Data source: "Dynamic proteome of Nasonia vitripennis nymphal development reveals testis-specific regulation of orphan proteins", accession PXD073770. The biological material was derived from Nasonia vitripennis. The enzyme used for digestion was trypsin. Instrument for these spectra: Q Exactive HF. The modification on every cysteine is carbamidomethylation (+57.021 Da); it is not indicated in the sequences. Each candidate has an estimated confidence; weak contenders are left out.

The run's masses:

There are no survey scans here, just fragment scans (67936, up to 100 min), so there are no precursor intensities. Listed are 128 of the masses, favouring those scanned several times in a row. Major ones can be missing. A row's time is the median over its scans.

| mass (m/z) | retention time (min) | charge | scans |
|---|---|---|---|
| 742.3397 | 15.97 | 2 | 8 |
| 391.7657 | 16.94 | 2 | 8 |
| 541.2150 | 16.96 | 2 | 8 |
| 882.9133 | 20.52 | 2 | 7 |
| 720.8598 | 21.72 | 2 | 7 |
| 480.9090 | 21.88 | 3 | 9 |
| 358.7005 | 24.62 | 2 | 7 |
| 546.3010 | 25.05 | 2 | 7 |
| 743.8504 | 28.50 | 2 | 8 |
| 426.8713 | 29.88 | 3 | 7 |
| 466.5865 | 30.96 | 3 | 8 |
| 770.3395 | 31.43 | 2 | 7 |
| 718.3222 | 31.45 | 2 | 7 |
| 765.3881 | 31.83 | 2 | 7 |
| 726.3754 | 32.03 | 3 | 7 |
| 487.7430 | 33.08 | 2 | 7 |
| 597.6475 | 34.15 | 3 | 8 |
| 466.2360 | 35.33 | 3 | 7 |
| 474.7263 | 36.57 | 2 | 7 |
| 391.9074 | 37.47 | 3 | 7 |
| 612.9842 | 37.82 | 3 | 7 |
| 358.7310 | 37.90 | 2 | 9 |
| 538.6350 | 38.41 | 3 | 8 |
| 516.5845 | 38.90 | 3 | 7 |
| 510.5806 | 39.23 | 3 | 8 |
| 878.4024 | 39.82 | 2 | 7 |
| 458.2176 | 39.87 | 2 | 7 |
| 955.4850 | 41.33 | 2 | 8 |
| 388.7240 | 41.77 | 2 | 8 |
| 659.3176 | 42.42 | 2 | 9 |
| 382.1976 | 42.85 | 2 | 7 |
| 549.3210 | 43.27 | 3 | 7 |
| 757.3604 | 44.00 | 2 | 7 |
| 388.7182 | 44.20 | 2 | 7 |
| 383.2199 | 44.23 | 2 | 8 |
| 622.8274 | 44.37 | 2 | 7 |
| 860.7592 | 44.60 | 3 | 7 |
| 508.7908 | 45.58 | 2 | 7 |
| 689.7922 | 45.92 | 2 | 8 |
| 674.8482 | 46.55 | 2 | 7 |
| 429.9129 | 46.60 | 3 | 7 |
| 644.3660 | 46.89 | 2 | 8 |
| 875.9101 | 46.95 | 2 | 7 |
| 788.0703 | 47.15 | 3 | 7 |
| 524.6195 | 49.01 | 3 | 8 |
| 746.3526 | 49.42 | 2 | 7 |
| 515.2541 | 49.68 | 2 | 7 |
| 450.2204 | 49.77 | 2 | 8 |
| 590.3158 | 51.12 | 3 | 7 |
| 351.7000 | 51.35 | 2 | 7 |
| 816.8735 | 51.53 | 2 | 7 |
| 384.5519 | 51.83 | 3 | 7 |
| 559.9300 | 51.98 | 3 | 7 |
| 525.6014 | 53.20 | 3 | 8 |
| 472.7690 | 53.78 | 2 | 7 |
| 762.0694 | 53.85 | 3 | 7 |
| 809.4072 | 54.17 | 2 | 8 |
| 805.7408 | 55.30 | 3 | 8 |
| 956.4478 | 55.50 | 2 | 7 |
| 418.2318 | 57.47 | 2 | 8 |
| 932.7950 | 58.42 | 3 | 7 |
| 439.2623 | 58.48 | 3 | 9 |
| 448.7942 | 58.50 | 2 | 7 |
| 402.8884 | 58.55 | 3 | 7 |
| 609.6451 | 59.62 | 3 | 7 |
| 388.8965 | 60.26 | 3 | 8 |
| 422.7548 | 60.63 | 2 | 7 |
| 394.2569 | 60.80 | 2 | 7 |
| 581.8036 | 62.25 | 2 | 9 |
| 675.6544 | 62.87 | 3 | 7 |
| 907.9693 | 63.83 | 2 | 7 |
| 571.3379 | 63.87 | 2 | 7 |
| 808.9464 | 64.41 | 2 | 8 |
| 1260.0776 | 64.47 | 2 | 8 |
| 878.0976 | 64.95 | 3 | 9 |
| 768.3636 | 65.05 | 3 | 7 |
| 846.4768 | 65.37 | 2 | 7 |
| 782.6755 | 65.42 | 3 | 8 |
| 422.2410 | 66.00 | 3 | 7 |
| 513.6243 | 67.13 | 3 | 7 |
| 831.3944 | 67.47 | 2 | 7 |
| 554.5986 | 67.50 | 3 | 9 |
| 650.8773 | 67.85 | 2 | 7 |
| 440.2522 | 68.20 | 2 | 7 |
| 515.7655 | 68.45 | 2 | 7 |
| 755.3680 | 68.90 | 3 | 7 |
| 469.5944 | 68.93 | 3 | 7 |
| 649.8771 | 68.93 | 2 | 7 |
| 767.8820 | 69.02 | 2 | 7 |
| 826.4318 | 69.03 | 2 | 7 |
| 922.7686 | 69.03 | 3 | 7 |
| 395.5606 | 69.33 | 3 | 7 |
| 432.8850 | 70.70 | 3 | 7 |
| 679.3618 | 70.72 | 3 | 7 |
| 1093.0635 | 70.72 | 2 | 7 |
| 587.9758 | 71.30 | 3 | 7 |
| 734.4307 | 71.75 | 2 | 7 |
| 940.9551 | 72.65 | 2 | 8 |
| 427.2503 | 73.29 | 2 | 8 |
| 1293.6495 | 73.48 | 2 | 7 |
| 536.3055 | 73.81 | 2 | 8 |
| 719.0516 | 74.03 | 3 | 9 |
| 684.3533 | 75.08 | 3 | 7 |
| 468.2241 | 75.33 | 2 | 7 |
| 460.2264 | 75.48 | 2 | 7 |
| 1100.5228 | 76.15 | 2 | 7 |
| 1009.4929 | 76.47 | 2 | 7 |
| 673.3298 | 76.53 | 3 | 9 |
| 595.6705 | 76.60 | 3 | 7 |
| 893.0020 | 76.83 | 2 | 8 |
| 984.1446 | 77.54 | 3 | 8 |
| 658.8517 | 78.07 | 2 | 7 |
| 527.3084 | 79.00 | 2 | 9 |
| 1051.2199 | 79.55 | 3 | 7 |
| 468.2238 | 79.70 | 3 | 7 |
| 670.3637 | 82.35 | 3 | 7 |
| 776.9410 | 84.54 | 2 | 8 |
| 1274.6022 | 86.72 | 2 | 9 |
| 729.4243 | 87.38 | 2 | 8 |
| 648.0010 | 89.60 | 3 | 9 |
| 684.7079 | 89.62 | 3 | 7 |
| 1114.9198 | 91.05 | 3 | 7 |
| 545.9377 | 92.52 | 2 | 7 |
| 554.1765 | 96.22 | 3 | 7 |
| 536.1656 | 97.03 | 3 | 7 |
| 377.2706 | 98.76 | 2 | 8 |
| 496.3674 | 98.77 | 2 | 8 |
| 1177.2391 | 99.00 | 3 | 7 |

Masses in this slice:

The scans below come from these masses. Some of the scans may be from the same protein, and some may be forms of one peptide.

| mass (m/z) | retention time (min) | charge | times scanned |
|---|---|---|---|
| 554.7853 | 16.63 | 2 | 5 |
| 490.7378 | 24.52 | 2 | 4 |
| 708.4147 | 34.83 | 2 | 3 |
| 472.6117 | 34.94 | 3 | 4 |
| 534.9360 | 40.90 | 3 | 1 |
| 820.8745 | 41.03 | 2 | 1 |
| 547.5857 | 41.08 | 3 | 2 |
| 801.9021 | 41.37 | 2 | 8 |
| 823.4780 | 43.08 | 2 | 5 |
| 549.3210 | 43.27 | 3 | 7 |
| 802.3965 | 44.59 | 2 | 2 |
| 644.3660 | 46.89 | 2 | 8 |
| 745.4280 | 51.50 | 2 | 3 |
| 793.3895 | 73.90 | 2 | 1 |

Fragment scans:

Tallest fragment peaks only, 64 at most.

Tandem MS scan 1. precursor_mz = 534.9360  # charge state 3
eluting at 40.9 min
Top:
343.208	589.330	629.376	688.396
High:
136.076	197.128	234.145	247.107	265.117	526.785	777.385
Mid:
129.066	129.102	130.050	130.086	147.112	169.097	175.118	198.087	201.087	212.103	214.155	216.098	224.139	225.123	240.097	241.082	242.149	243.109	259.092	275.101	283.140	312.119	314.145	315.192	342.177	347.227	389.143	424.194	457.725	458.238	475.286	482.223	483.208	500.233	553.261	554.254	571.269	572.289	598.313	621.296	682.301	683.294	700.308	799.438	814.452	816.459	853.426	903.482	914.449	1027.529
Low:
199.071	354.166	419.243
Proposed sequence: QLEEAESQVNQLSK
Chance of being right: 0.99
Protein: Myosin heavy chain, muscle (A0A7M7QTN5)
Marked peaks: {"y5": 589.33, "y6": 688.40, "y2": 234.15, "y1-H2O": 129.10, "b5-H2O": 553.26, "y1": 147.11, "b5": 571.27, "y3": 347.23, "b4": 500.23, "b6": 700.31, "b4-H2O": 482.22, "y8": 903.48, "y1-NH3": 130.09, "a2": 214.16, "y4": 475.29, "b2-NH3": 225.12, "b4-NH3": 483.21, "b6-H2O": 682.30, "int. QVN": 342.18, "y7": 816.46, "b2-H2O": 224.14, "b2": 242.15, "b3-NH3": 354.17}
Apparently also in the isolation window: EYNPAIHGVYDPAR [z=3] - y1 175.12, y3 343.21, y4 458.24, y5 621.30, y7 777.39, y8 914.45, y9 1027.53

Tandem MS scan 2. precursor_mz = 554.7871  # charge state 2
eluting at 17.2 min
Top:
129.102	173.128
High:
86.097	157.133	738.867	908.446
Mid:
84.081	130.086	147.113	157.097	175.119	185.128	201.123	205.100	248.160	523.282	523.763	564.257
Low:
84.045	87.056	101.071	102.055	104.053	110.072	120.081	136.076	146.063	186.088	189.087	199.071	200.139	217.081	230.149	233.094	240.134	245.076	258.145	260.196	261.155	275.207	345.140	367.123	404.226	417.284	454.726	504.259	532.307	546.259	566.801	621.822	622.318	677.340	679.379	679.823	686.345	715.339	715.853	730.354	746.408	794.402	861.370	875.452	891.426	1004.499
Proposed sequence: TVNDFDAAKK
Chance of being right: 0.99
Protein: Myosin heavy chain, muscle (A0A7M7QTN5)
Marked peaks: {"a2": 173.13, "y1-H2O": 129.10, "y8": 908.45, "imm(K-NH3)": 84.08, "b2": 201.12, "y1": 147.11, "y1-NH3": 130.09, "y6": 679.38, "y7": 794.40, "y8-NH3": 891.43, "y4": 417.28, "y5-NH3++": 258.15, "y8++": 454.73, "y9++": 504.26, "y2": 275.21, "y5": 532.31, "imm(F)": 120.08, "imm(N)": 87.06}

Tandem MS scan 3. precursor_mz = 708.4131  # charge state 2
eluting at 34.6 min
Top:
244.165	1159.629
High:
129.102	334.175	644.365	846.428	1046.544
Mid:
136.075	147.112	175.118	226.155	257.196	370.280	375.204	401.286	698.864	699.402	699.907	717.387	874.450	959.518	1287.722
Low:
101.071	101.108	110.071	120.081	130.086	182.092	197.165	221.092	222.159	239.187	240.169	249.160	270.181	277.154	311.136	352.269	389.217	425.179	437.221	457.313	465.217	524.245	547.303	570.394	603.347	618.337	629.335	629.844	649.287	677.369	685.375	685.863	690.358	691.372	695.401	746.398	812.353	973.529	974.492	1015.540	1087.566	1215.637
Proposed sequence: KKLSIENSDLLR
Chance of being right: 0.99
Protein: Myosin heavy chain, muscle (A0A7M7QTN5)
Marked peaks: {"y10": 1159.63, "y9": 1046.54, "y11++": 644.37, "y7": 846.43, "b2": 257.20, "y1": 175.12, "prec-H2O++ 13C": 699.91, "b3": 370.28, "y3": 401.29, "y8": 959.52, "y6": 717.39, "prec-H2O++": 699.40, "y11": 1287.72, "b5": 570.39, "b3-H2O": 352.27, "b9": 1015.54, "b2-NH3": 240.17, "a1": 101.11, "b4": 457.31, "b2-H2O": 239.19, "y5": 603.35}

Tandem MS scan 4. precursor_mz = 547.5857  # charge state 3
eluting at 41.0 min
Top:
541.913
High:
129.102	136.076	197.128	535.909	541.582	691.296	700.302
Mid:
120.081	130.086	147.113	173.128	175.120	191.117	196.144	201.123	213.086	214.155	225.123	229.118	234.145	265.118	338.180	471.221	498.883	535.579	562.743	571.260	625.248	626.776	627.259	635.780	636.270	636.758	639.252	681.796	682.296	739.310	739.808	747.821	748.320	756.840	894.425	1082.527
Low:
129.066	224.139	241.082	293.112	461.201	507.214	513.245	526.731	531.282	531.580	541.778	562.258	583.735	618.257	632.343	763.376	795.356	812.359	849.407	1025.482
Proposed sequence: QLEEAESQVNQLSK with a calcium ion in place of two protons (+37.947 Da) (unlocalised)
Chance of being right: 0.40
Competing matches: something else (prob. 0.60)
Protein: Myosin heavy chain, muscle (A0A7M7QTN5), if the peptide is right
Marked peaks: {"prec-NH3+++": 541.91, "prec-H2O+++": 541.58, "y12++": 700.30, "y12-H2O++": 691.30, "y1-H2O": 129.10, "int. LS": 201.12, "y13-NH3++": 748.32, "int. LS-CO": 173.13, "y1": 147.11, "a2": 214.16, "y11++": 635.78, "y11-H2O++": 626.78, "y10++": 571.26, "y1-NH3": 130.09, "b2-NH3": 225.12, "y13++": 756.84, "y10-NH3++": 562.74, "y2": 234.15, "b2-H2O": 224.14, "y10-H2O++": 562.26, "y9-H2O++": 526.73}

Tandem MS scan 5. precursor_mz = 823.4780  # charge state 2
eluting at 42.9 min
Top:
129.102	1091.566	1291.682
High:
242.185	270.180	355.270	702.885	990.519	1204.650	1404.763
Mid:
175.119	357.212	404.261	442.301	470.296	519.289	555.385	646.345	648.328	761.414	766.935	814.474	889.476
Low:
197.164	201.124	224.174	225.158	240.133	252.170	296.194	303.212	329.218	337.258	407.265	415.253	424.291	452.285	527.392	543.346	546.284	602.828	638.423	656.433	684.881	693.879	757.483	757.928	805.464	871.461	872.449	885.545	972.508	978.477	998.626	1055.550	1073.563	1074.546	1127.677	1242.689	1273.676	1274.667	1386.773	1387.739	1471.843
Proposed sequence: IKISLTTQLEDTKR
Chance of being right: 0.99
Protein: Myosin heavy chain, muscle (A0A7M7QTN5)
Marked peaks: {"y11": 1291.68, "y9": 1091.57, "y12": 1404.76, "b2": 242.19, "y8": 990.52, "y12++": 702.89, "b3": 355.27, "y10": 1204.65, "y13++": 766.94, "y3": 404.26, "y6": 761.41, "prec-H2O++": 814.47, "y1": 175.12, "y7": 889.48, "y5": 648.33, "b4": 442.30, "b5": 555.39, "y11++": 646.35, "y4": 519.29, "b3-H2O": 337.26, "b11": 1242.69, "y7-NH3": 872.45, "y11-NH3": 1274.67, "a5": 527.39, "b6": 656.43, "y11-H2O": 1273.68, "y12-NH3": 1387.74, "b8": 885.55, "y9-H2O": 1073.56, "y12-H2O++": 693.88, "y9-NH3": 1074.55, "int. KIS": 329.22, "y7-H2O": 871.46, "b4-H2O": 424.29, "b7": 757.48, "b13": 1471.84, "y9++": 546.28, "y10++": 602.83, "int. ISLT": 415.25, "y13-H2O++": 757.93, "int. IS": 201.12, "y2": 303.21, "b6-H2O": 638.42, "b2-H2O": 224.17, "b2-NH3": 225.16, "b9": 998.63, "y8-H2O": 972.51}

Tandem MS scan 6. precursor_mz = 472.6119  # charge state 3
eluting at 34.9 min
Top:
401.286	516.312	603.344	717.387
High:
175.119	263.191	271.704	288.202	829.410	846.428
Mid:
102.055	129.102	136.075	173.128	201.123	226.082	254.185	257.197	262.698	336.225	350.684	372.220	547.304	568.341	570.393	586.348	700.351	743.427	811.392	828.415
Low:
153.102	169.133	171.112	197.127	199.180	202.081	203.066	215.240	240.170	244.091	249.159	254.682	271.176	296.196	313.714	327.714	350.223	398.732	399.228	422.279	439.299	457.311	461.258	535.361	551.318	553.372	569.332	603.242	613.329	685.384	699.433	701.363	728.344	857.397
Same neutral mass as scan 3, in a different charge state and at about the same time. Recurring here: that scan's b2, b4, b5, y1, y3, y5, y6 and y7.
Proposed sequence: KKLSIENSDLLR
Chance of being right: 0.99
Protein: Myosin heavy chain, muscle (A0A7M7QTN5)
Marked peaks: {"y6": 717.39, "y3": 401.29, "y5": 603.34, "y4": 516.31, "y2": 288.20, "y1": 175.12, "y7-NH3": 829.41, "y7": 846.43, "int. LS-CO": 173.13, "imm(E)": 102.06, "int. LS": 201.12, "b2++": 129.10, "y7-H2O": 828.42, "b5": 570.39, "int. EN-H2O": 226.08, "b2": 257.20, "y6-NH3++": 350.68, "int. EN": 244.09, "int. NS": 202.08, "b4": 457.31, "b6": 699.43, "b6++": 350.22, "b5-NH3": 553.37, "int. SD": 203.07, "b4-H2O": 439.30, "b7-NH3++": 398.73, "y2-NH3": 271.18, "b2-NH3": 240.17}

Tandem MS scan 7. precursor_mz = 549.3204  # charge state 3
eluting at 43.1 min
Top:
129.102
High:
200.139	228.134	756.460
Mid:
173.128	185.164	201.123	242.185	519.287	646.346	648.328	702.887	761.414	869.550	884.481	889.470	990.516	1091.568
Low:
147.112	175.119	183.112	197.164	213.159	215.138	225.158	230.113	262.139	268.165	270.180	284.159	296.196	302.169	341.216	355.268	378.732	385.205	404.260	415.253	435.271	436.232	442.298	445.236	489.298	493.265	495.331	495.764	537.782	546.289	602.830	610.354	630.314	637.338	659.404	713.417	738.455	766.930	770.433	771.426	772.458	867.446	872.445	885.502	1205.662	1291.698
The same neutral mass as scan 5, in a different charge state and at about the same time. Shared peaks include scan 5's y8, y9, y9++, y10++, y11, y11++, y12++ and y13++.
Proposed sequence: IKISLTTQLEDTKR
Chance of being right: 0.99
Protein: Myosin heavy chain, muscle (A0A7M7QTN5)
Marked peaks: {"y6": 761.41, "y5": 648.33, "y12++": 702.89, "y11++": 646.35, "y8": 990.52, "b2": 242.19, "y9": 1091.57, "y4": 519.29, "y7": 889.47, "y1": 175.12, "y3": 404.26, "b3": 355.27, "y9++": 546.29, "y13++": 766.93, "y10++": 602.83, "y11": 1291.70, "y7-NH3": 872.45, "y8++": 495.76, "int. SLT-H2O": 284.16, "y5-H2O": 630.31, "y7-H2O++": 436.23, "int. SLT": 302.17, "y11-H2O++": 637.34, "int. ISLT": 415.25, "y9-NH3++": 537.78, "b4": 442.30, "y7++": 445.24, "b2-NH3": 225.16}

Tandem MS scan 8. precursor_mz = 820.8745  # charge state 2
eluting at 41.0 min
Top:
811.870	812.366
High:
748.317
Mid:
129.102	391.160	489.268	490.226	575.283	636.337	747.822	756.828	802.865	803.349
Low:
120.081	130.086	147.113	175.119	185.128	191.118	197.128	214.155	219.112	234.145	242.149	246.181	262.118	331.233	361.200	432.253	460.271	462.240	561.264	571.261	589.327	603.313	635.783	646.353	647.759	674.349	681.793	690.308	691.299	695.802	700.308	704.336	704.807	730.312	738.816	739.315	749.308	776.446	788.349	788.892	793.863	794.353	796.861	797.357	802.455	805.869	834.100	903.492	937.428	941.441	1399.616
Against scan 1, the neutral mass is about 37.95 Da heavier. Recurring here: scan 1's b2, b5, y1, y2, y5 and y8.
Proposed sequence: QLEEAESQVNQLSK plus a calcium ion in place of two protons (+37.947 Da), site not determined
Chance of being right: 0.55
Competing matches: something else (prob. 0.45)
Protein: Myosin heavy chain, muscle (A0A7M7QTN5), if the peptide is right
Marked peaks: {"prec-NH3++": 812.37, "prec-H2O++": 811.87, "y1-H2O": 129.10, "y1": 147.11, "a2": 214.16, "y5": 589.33, "y8": 903.49, "b2": 242.15, "y11++": 635.78, "y12-H2O++": 691.30, "y1-NH3": 130.09, "b5": 571.26, "y2": 234.15, "y12": 1399.62, "y12++": 700.31}

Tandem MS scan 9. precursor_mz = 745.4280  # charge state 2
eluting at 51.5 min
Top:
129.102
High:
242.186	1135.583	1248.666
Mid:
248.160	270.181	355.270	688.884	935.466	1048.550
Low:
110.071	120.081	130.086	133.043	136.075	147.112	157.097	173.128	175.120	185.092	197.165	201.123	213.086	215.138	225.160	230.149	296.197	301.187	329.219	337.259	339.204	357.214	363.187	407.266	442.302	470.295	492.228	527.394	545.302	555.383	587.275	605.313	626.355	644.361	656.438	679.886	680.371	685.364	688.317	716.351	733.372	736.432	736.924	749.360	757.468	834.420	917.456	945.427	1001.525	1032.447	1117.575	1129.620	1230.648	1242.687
Against scan 7, this peptide measures about 156.10 Da lighter. Shared peaks include scan 7's b2, b3 and b4. Moved by the same mass: scan 7's y3 to 248.16 (y2 here), y4 to 363.19 (y3 here), y5 to 492.23 (y4 here), y6 to 605.31 (y5 here), y7 to 733.37 (y6 here).
Proposed sequence: IKISLTTQLEDTK
Chance of being right: 0.99
Protein: Myosin heavy chain, muscle (A0A7M7QTN5)
Marked peaks: {"y1-H2O": 129.10, "y11": 1248.67, "y10": 1135.58, "b2": 242.19, "y8": 935.47, "b3": 355.27, "y2": 248.16, "y12++": 688.88, "y9": 1048.55, "y7": 834.42, "y5": 605.31, "y1": 147.11, "y3": 363.19, "b4": 442.30, "b11": 1242.69, "y4": 492.23, "b3-H2O": 337.26, "y6": 733.37, "y1-NH3": 130.09, "b5": 555.38, "y10-H2O": 1117.58, "y11-H2O": 1230.65, "int. IS": 201.12, "b2-NH3": 225.16, "y2-H2O": 230.15, "y12-NH3++": 680.37, "int. IS-CO": 173.13, "int. LT": 215.14, "y6-NH3": 716.35, "int. KIS": 329.22, "a5": 527.39, "b6": 656.44, "y8-H2O": 917.46}

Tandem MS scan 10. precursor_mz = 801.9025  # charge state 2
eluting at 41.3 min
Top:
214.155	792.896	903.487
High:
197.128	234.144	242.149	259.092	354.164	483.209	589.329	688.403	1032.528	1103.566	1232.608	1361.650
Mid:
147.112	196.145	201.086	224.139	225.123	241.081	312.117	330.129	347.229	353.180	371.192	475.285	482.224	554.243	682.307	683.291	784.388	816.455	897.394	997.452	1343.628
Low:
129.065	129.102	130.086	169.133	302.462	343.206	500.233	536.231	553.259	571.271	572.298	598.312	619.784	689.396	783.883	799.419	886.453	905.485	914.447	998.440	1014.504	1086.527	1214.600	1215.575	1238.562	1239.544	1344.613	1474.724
Same neutral mass as scan 1, in a different charge state and at about the same time. The peaks in common include that scan's y1, y2, y3, y4, y5, y6, y7 and y8.
Proposed sequence: QLEEAESQVNQLSK
Chance of being right: 0.99
Protein: Myosin heavy chain, muscle (A0A7M7QTN5)
Marked peaks: {"prec-H2O++": 792.90, "y8": 903.49, "a2": 214.16, "y10": 1103.57, "y12": 1361.65, "y9": 1032.53, "y5": 589.33, "y2": 234.14, "b2": 242.15, "b4-NH3": 483.21, "y11": 1232.61, "int. EE": 259.09, "y6": 688.40, "b3-NH3": 354.16, "b2-NH3": 225.12, "y3": 347.23, "b3": 371.19, "int. EEA": 330.13, "b2-H2O": 224.14, "y7": 816.46, "b4-H2O": 482.22, "b5-NH3": 554.24, "b3-H2O": 353.18, "y4": 475.29, "int. EE-H2O": 241.08, "b6-H2O": 682.31, "b9-NH3": 997.45, "b6-NH3": 683.29, "int. EEA-H2O": 312.12, "y1": 147.11, "int. EA": 201.09, "y12-H2O": 1343.63, "b8-H2O": 897.39, "y8-NH3": 886.45, "b4": 500.23, "y1-H2O": 129.10, "b5-H2O": 553.26, "b5": 571.27, "b11-H2O": 1238.56, "y5-NH3": 572.30, "y11-H2O": 1214.60, "y12-NH3": 1344.61, "y11-NH3": 1215.58, "y1-NH3": 130.09, "b11-NH3": 1239.54, "y13": 1474.72}

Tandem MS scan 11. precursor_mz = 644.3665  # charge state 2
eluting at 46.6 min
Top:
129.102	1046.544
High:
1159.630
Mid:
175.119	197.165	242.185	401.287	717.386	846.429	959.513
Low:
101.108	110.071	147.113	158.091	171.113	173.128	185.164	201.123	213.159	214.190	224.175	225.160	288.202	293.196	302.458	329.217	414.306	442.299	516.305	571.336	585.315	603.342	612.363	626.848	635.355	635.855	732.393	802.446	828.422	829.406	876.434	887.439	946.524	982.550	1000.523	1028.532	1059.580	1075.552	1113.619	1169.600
Compared with scan 3, the neutral mass is about 128.09 Da lighter. Recurring here: that scan's y1, y3, y5, y6, y7, y8, y9 and y10. Shifted by that mass: scan 3's b3 to 242.19 (b2 here), b4 to 329.22 (b3 here), b5 to 442.30 (b4 here), b9 to 887.44 (b8 here).
Proposed sequence: KLSIENSDLLR
Chance of being right: 0.99
Protein: Myosin heavy chain, muscle (A0A7M7QTN5)
Marked peaks: {"y9": 1046.54, "y10": 1159.63, "y7": 846.43, "y8": 959.51, "y6": 717.39, "y3": 401.29, "b2": 242.19, "y1": 175.12, "prec-NH3++": 635.86, "b2-H2O": 224.18, "a1": 101.11, "prec-H2O++": 635.36, "b8": 887.44, "y5": 603.34, "int. LS": 201.12, "b3": 329.22, "a4": 414.31, "int. LS-CO": 173.13, "y9-H2O": 1028.53, "b2-NH3": 225.16, "a2": 214.19, "y7-H2O": 828.42, "b4": 442.30, "y4": 516.31, "y7-NH3": 829.41, "b9": 1000.52, "b10": 1113.62, "b5": 571.34, "y1-NH3": 158.09, "y2": 288.20}

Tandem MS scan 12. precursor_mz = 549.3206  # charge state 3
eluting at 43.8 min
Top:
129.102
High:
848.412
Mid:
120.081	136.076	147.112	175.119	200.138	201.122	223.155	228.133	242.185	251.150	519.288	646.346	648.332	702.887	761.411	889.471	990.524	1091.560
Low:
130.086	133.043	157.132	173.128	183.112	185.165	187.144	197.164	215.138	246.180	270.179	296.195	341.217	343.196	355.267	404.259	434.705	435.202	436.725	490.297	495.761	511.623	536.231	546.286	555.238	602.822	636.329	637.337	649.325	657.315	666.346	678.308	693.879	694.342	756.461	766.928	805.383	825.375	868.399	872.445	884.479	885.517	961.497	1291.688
Same precursor as scan 7. The peaks in common include scan 7's y8++, y9, y9++, y10++, y11, y11++, y12++ and y13++.
Proposed sequence: IKISLTTQLEDTKR
Chance of being right: 0.99
Protein: Myosin heavy chain, muscle (A0A7M7QTN5)
Marked peaks: {"y5": 648.33, "y6": 761.41, "y12++": 702.89, "y11++": 646.35, "b2": 242.19, "y7": 889.47, "y4": 519.29, "y8": 990.52, "y9": 1091.56, "y1": 175.12, "y9++": 546.29, "y3": 404.26, "y13++": 766.93, "b3": 355.27, "y10++": 602.82, "y8++": 495.76, "y13+++": 511.62, "int. TQL": 343.20, "y7-NH3": 872.45, "y11": 1291.69, "y11-H2O++": 637.34, "y12-H2O++": 693.88, "y7-NH3++": 436.73}
Apparently also in the isolation window: HLPDDNLFK [z=2] - y1 147.11, b2 251.15, y5 636.33, b7 805.38, y7 848.41, y8 961.50

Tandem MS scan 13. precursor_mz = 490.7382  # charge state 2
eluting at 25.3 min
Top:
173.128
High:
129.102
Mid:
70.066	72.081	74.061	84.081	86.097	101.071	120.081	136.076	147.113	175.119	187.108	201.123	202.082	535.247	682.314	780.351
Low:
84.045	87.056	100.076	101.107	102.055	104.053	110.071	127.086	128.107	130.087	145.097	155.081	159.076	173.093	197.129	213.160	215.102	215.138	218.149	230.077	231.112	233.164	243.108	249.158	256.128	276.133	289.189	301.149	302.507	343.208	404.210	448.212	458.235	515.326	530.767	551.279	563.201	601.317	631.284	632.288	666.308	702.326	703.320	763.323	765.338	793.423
Compared with scan 2, this peptide measures about 128.10 Da lighter. The peaks in common include scan 2's b2 and y1. Moved by the same mass: scan 2's y4 to 289.19 (y3 here), y5 to 404.21 (y4 here), y6 to 551.28 (y5 here), y7 to 666.31 (y6 here), y8 to 780.35 (y7 here).
Proposed sequence: TVNDFDAAK
Chance of being right: 0.99
Protein: Myosin heavy chain, muscle (A0A7M7QTN5)
Marked peaks: {"a2": 173.13, "y1-H2O": 129.10, "imm(F)": 120.08, "y7": 780.35, "b2": 201.12, "imm(K-NH3)": 84.08, "y1": 147.11, "imm(V)": 72.08, "a1": 74.06, "y3": 289.19, "y1-NH3": 130.09, "y5": 551.28, "y4": 404.21, "b7": 763.32, "y6": 666.31, "y2": 218.15, "int. ND": 230.08, "imm(K)": 101.11, "imm(N)": 87.06}
Apparently also in the isolation window: SNVFSSEGR [z=2] - y1 175.12, b2 202.08, b3 301.15, y4 448.21, b5 535.25, y6 682.31

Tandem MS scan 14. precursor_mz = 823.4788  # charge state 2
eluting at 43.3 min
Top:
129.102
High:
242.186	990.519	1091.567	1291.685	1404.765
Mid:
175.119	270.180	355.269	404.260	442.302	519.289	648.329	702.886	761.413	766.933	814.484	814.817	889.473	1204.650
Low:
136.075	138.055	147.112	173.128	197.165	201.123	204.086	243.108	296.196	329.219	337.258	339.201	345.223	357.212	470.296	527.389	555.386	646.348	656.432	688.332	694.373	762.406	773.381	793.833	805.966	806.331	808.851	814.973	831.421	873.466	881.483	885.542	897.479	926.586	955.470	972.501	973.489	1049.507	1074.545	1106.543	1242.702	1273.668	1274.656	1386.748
Same precursor as scan 5 and at about the same time. The peaks in common include that scan's y8, y9, y10, y11, y11++, y12, y12++ and y13++.
Proposed sequence: IKISLTTQLEDTKR
Chance of being right: 0.99
Protein: Myosin heavy chain, muscle (A0A7M7QTN5)
Marked peaks: {"y11": 1291.69, "y9": 1091.57, "y12": 1404.77, "b2": 242.19, "y8": 990.52, "y12++": 702.89, "b3": 355.27, "y1": 175.12, "y13++": 766.93, "y10": 1204.65, "y3": 404.26, "y6": 761.41, "y7": 889.47, "b4": 442.30, "y5": 648.33, "y4": 519.29, "y11++": 646.35, "b5": 555.39, "b3-H2O": 337.26, "int. IS": 201.12, "b6": 656.43, "b11": 1242.70, "y11-H2O": 1273.67, "a5": 527.39, "b8": 885.54, "y12-H2O": 1386.75, "y11-NH3": 1274.66, "y12-NH3++": 694.37, "y8-NH3": 973.49, "y8-H2O": 972.50, "int. IS-CO": 173.13, "int. KIS": 329.22, "y9-NH3": 1074.55}

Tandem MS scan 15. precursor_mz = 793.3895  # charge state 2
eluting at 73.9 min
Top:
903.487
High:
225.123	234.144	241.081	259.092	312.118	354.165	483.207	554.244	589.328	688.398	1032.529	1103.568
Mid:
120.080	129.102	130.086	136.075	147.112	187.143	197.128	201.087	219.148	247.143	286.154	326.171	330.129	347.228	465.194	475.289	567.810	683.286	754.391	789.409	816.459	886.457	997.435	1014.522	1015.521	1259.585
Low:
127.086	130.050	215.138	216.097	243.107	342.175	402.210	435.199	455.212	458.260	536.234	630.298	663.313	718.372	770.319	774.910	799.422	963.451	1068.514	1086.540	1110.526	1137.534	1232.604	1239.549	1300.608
Relative to scan 1, the neutral mass is about 17.02 Da lighter. Recurring here: that scan's y1, y2, y3, y4, y5, y6, y7 and y8. Shifted by that mass: scan 1's b2 to 225.12, b4 to 483.21, b5 to 554.24, b6 to 683.29.
Proposed sequence: (pyro)-QLEEAESQVNQLSK
Chance of being right: 0.99
Protein: Myosin heavy chain, muscle (A0A7M7QTN5)
Marked peaks: {"y8": 903.49, "b4": 483.21, "int. EE": 259.09, "y9": 1032.53, "b3": 354.17, "y5": 589.33, "y6": 688.40, "y2": 234.14, "int. EE-H2O": 241.08, "b5": 554.24, "b2": 225.12, "y10": 1103.57, "int. EEA-H2O": 312.12, "int. EEA": 330.13, "y7": 816.46, "y3": 347.23, "a2": 197.13, "b6": 683.29, "y1": 147.11, "int. EA": 201.09, "y1-H2O": 129.10, "y4": 475.29, "y8-NH3": 886.46, "a3": 326.17, "y9-H2O 13C": 1015.52, "b9": 997.44, "b4-H2O": 465.19, "y1-NH3": 130.09, "y9-H2O": 1014.52, "b11": 1239.55, "b5-H2O": 536.23, "y7-NH3": 799.42, "int. NQ": 243.11, "int. SQ": 216.10, "y10-NH3": 1086.54, "int. QVN": 342.18, "y11": 1232.60, "a4": 455.21, "b7": 770.32, "y4-NH3": 458.26}

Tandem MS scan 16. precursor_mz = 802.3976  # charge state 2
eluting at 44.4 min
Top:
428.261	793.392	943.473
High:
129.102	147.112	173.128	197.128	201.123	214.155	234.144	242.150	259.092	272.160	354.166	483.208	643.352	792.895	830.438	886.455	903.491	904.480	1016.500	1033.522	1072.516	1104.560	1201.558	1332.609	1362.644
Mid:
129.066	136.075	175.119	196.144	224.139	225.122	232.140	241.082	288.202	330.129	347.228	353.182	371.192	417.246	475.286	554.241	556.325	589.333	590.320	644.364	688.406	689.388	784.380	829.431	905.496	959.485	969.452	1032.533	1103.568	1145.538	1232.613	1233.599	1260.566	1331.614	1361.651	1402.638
Against scan 10, the neutral mass is about 0.99 Da heavier. Recurring here: scan 10's b2, b3, y1, y2, y3 and y4. Moved by the same mass: that scan's y5 to 590.32, y6 to 689.39, y8 to 904.48, y9 to 1033.52, y10 to 1104.56.
Proposed sequence: QLEEAESQVN(deam)QLSK
Chance of being right: 0.70
Competing matches: QLEEAESQ(deam)VNQLSK (prob. 0.15); QLEEAESQVNQLSK via the M+1 peak (prob. 0.05)
Protein: Myosin heavy chain, muscle (A0A7M7QTN5)
Marked peaks for the first candidate: {"prec-H2O++": 793.39, "a2": 214.16, "y9-NH3": 1016.50, "y8": 904.48, "y9": 1033.52, "y10": 1104.56, "y1-H2O": 129.10, "y12": 1362.64, "y2": 234.14, "b2": 242.15, "b4-NH3": 483.21, "y8-H2O": 886.46, "b3-NH3": 354.17, "y1": 147.11, "b2-NH3": 225.12, "y11": 1233.60, "b3": 371.19, "y5": 590.32, "y3": 347.23, "b2-H2O": 224.14, "int. EEA": 330.13, "y4": 475.29, "y6": 689.39, "b5-NH3": 554.24, "b3-H2O": 353.18}

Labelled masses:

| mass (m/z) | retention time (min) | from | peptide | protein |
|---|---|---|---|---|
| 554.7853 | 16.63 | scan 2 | TVNDFDAAKK | Myosin heavy chain, muscle (A0A7M7QTN5) |
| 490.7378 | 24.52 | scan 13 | TVNDFDAAK | Myosin heavy chain, muscle (A0A7M7QTN5) |
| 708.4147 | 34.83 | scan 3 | KKLSIENSDLLR | Myosin heavy chain, muscle (A0A7M7QTN5) |
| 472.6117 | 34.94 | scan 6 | KKLSIENSDLLR | Myosin heavy chain, muscle (A0A7M7QTN5) |
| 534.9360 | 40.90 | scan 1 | QLEEAESQVNQLSK | Myosin heavy chain, muscle (A0A7M7QTN5) |
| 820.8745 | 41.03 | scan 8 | QLEEAESQVNQLSK with a calcium ion in place of two protons (+37.947 Da) (unlocalised) (uncertain) | Myosin heavy chain, muscle (A0A7M7QTN5), if the peptide is right |
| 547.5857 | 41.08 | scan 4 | QLEEAESQVNQLSK with a calcium ion in place of two protons (+37.947 Da); the site is not settled (only a guess) | Myosin heavy chain, muscle (A0A7M7QTN5), if the peptide is right |
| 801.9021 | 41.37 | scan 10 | QLEEAESQVNQLSK | Myosin heavy chain, muscle (A0A7M7QTN5) |
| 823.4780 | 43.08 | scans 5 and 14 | IKISLTTQLEDTKR | Myosin heavy chain, muscle (A0A7M7QTN5) |
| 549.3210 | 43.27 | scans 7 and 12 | IKISLTTQLEDTKR | Myosin heavy chain, muscle (A0A7M7QTN5) |
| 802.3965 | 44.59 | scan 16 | QLEEAESQVN(deam)QLSK (modification uncertain) | Myosin heavy chain, muscle (A0A7M7QTN5) |
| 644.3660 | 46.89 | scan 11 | KLSIENSDLLR | Myosin heavy chain, muscle (A0A7M7QTN5) |
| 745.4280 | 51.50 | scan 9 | IKISLTTQLEDTK | Myosin heavy chain, muscle (A0A7M7QTN5) |
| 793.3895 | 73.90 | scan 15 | (pyro)-QLEEAESQVNQLSK | Myosin heavy chain, muscle (A0A7M7QTN5) |

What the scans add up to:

- Scans 1, 2, 3, 5, 6, 7, 9, 10, 11, 12, 13, 14, 15 and 16: 7 peptides of Myosin heavy chain, muscle (A0A7M7QTN5). These scans cover residues 1271-1319 of its 1965 residues. Scans 4 and 8 may belong here too.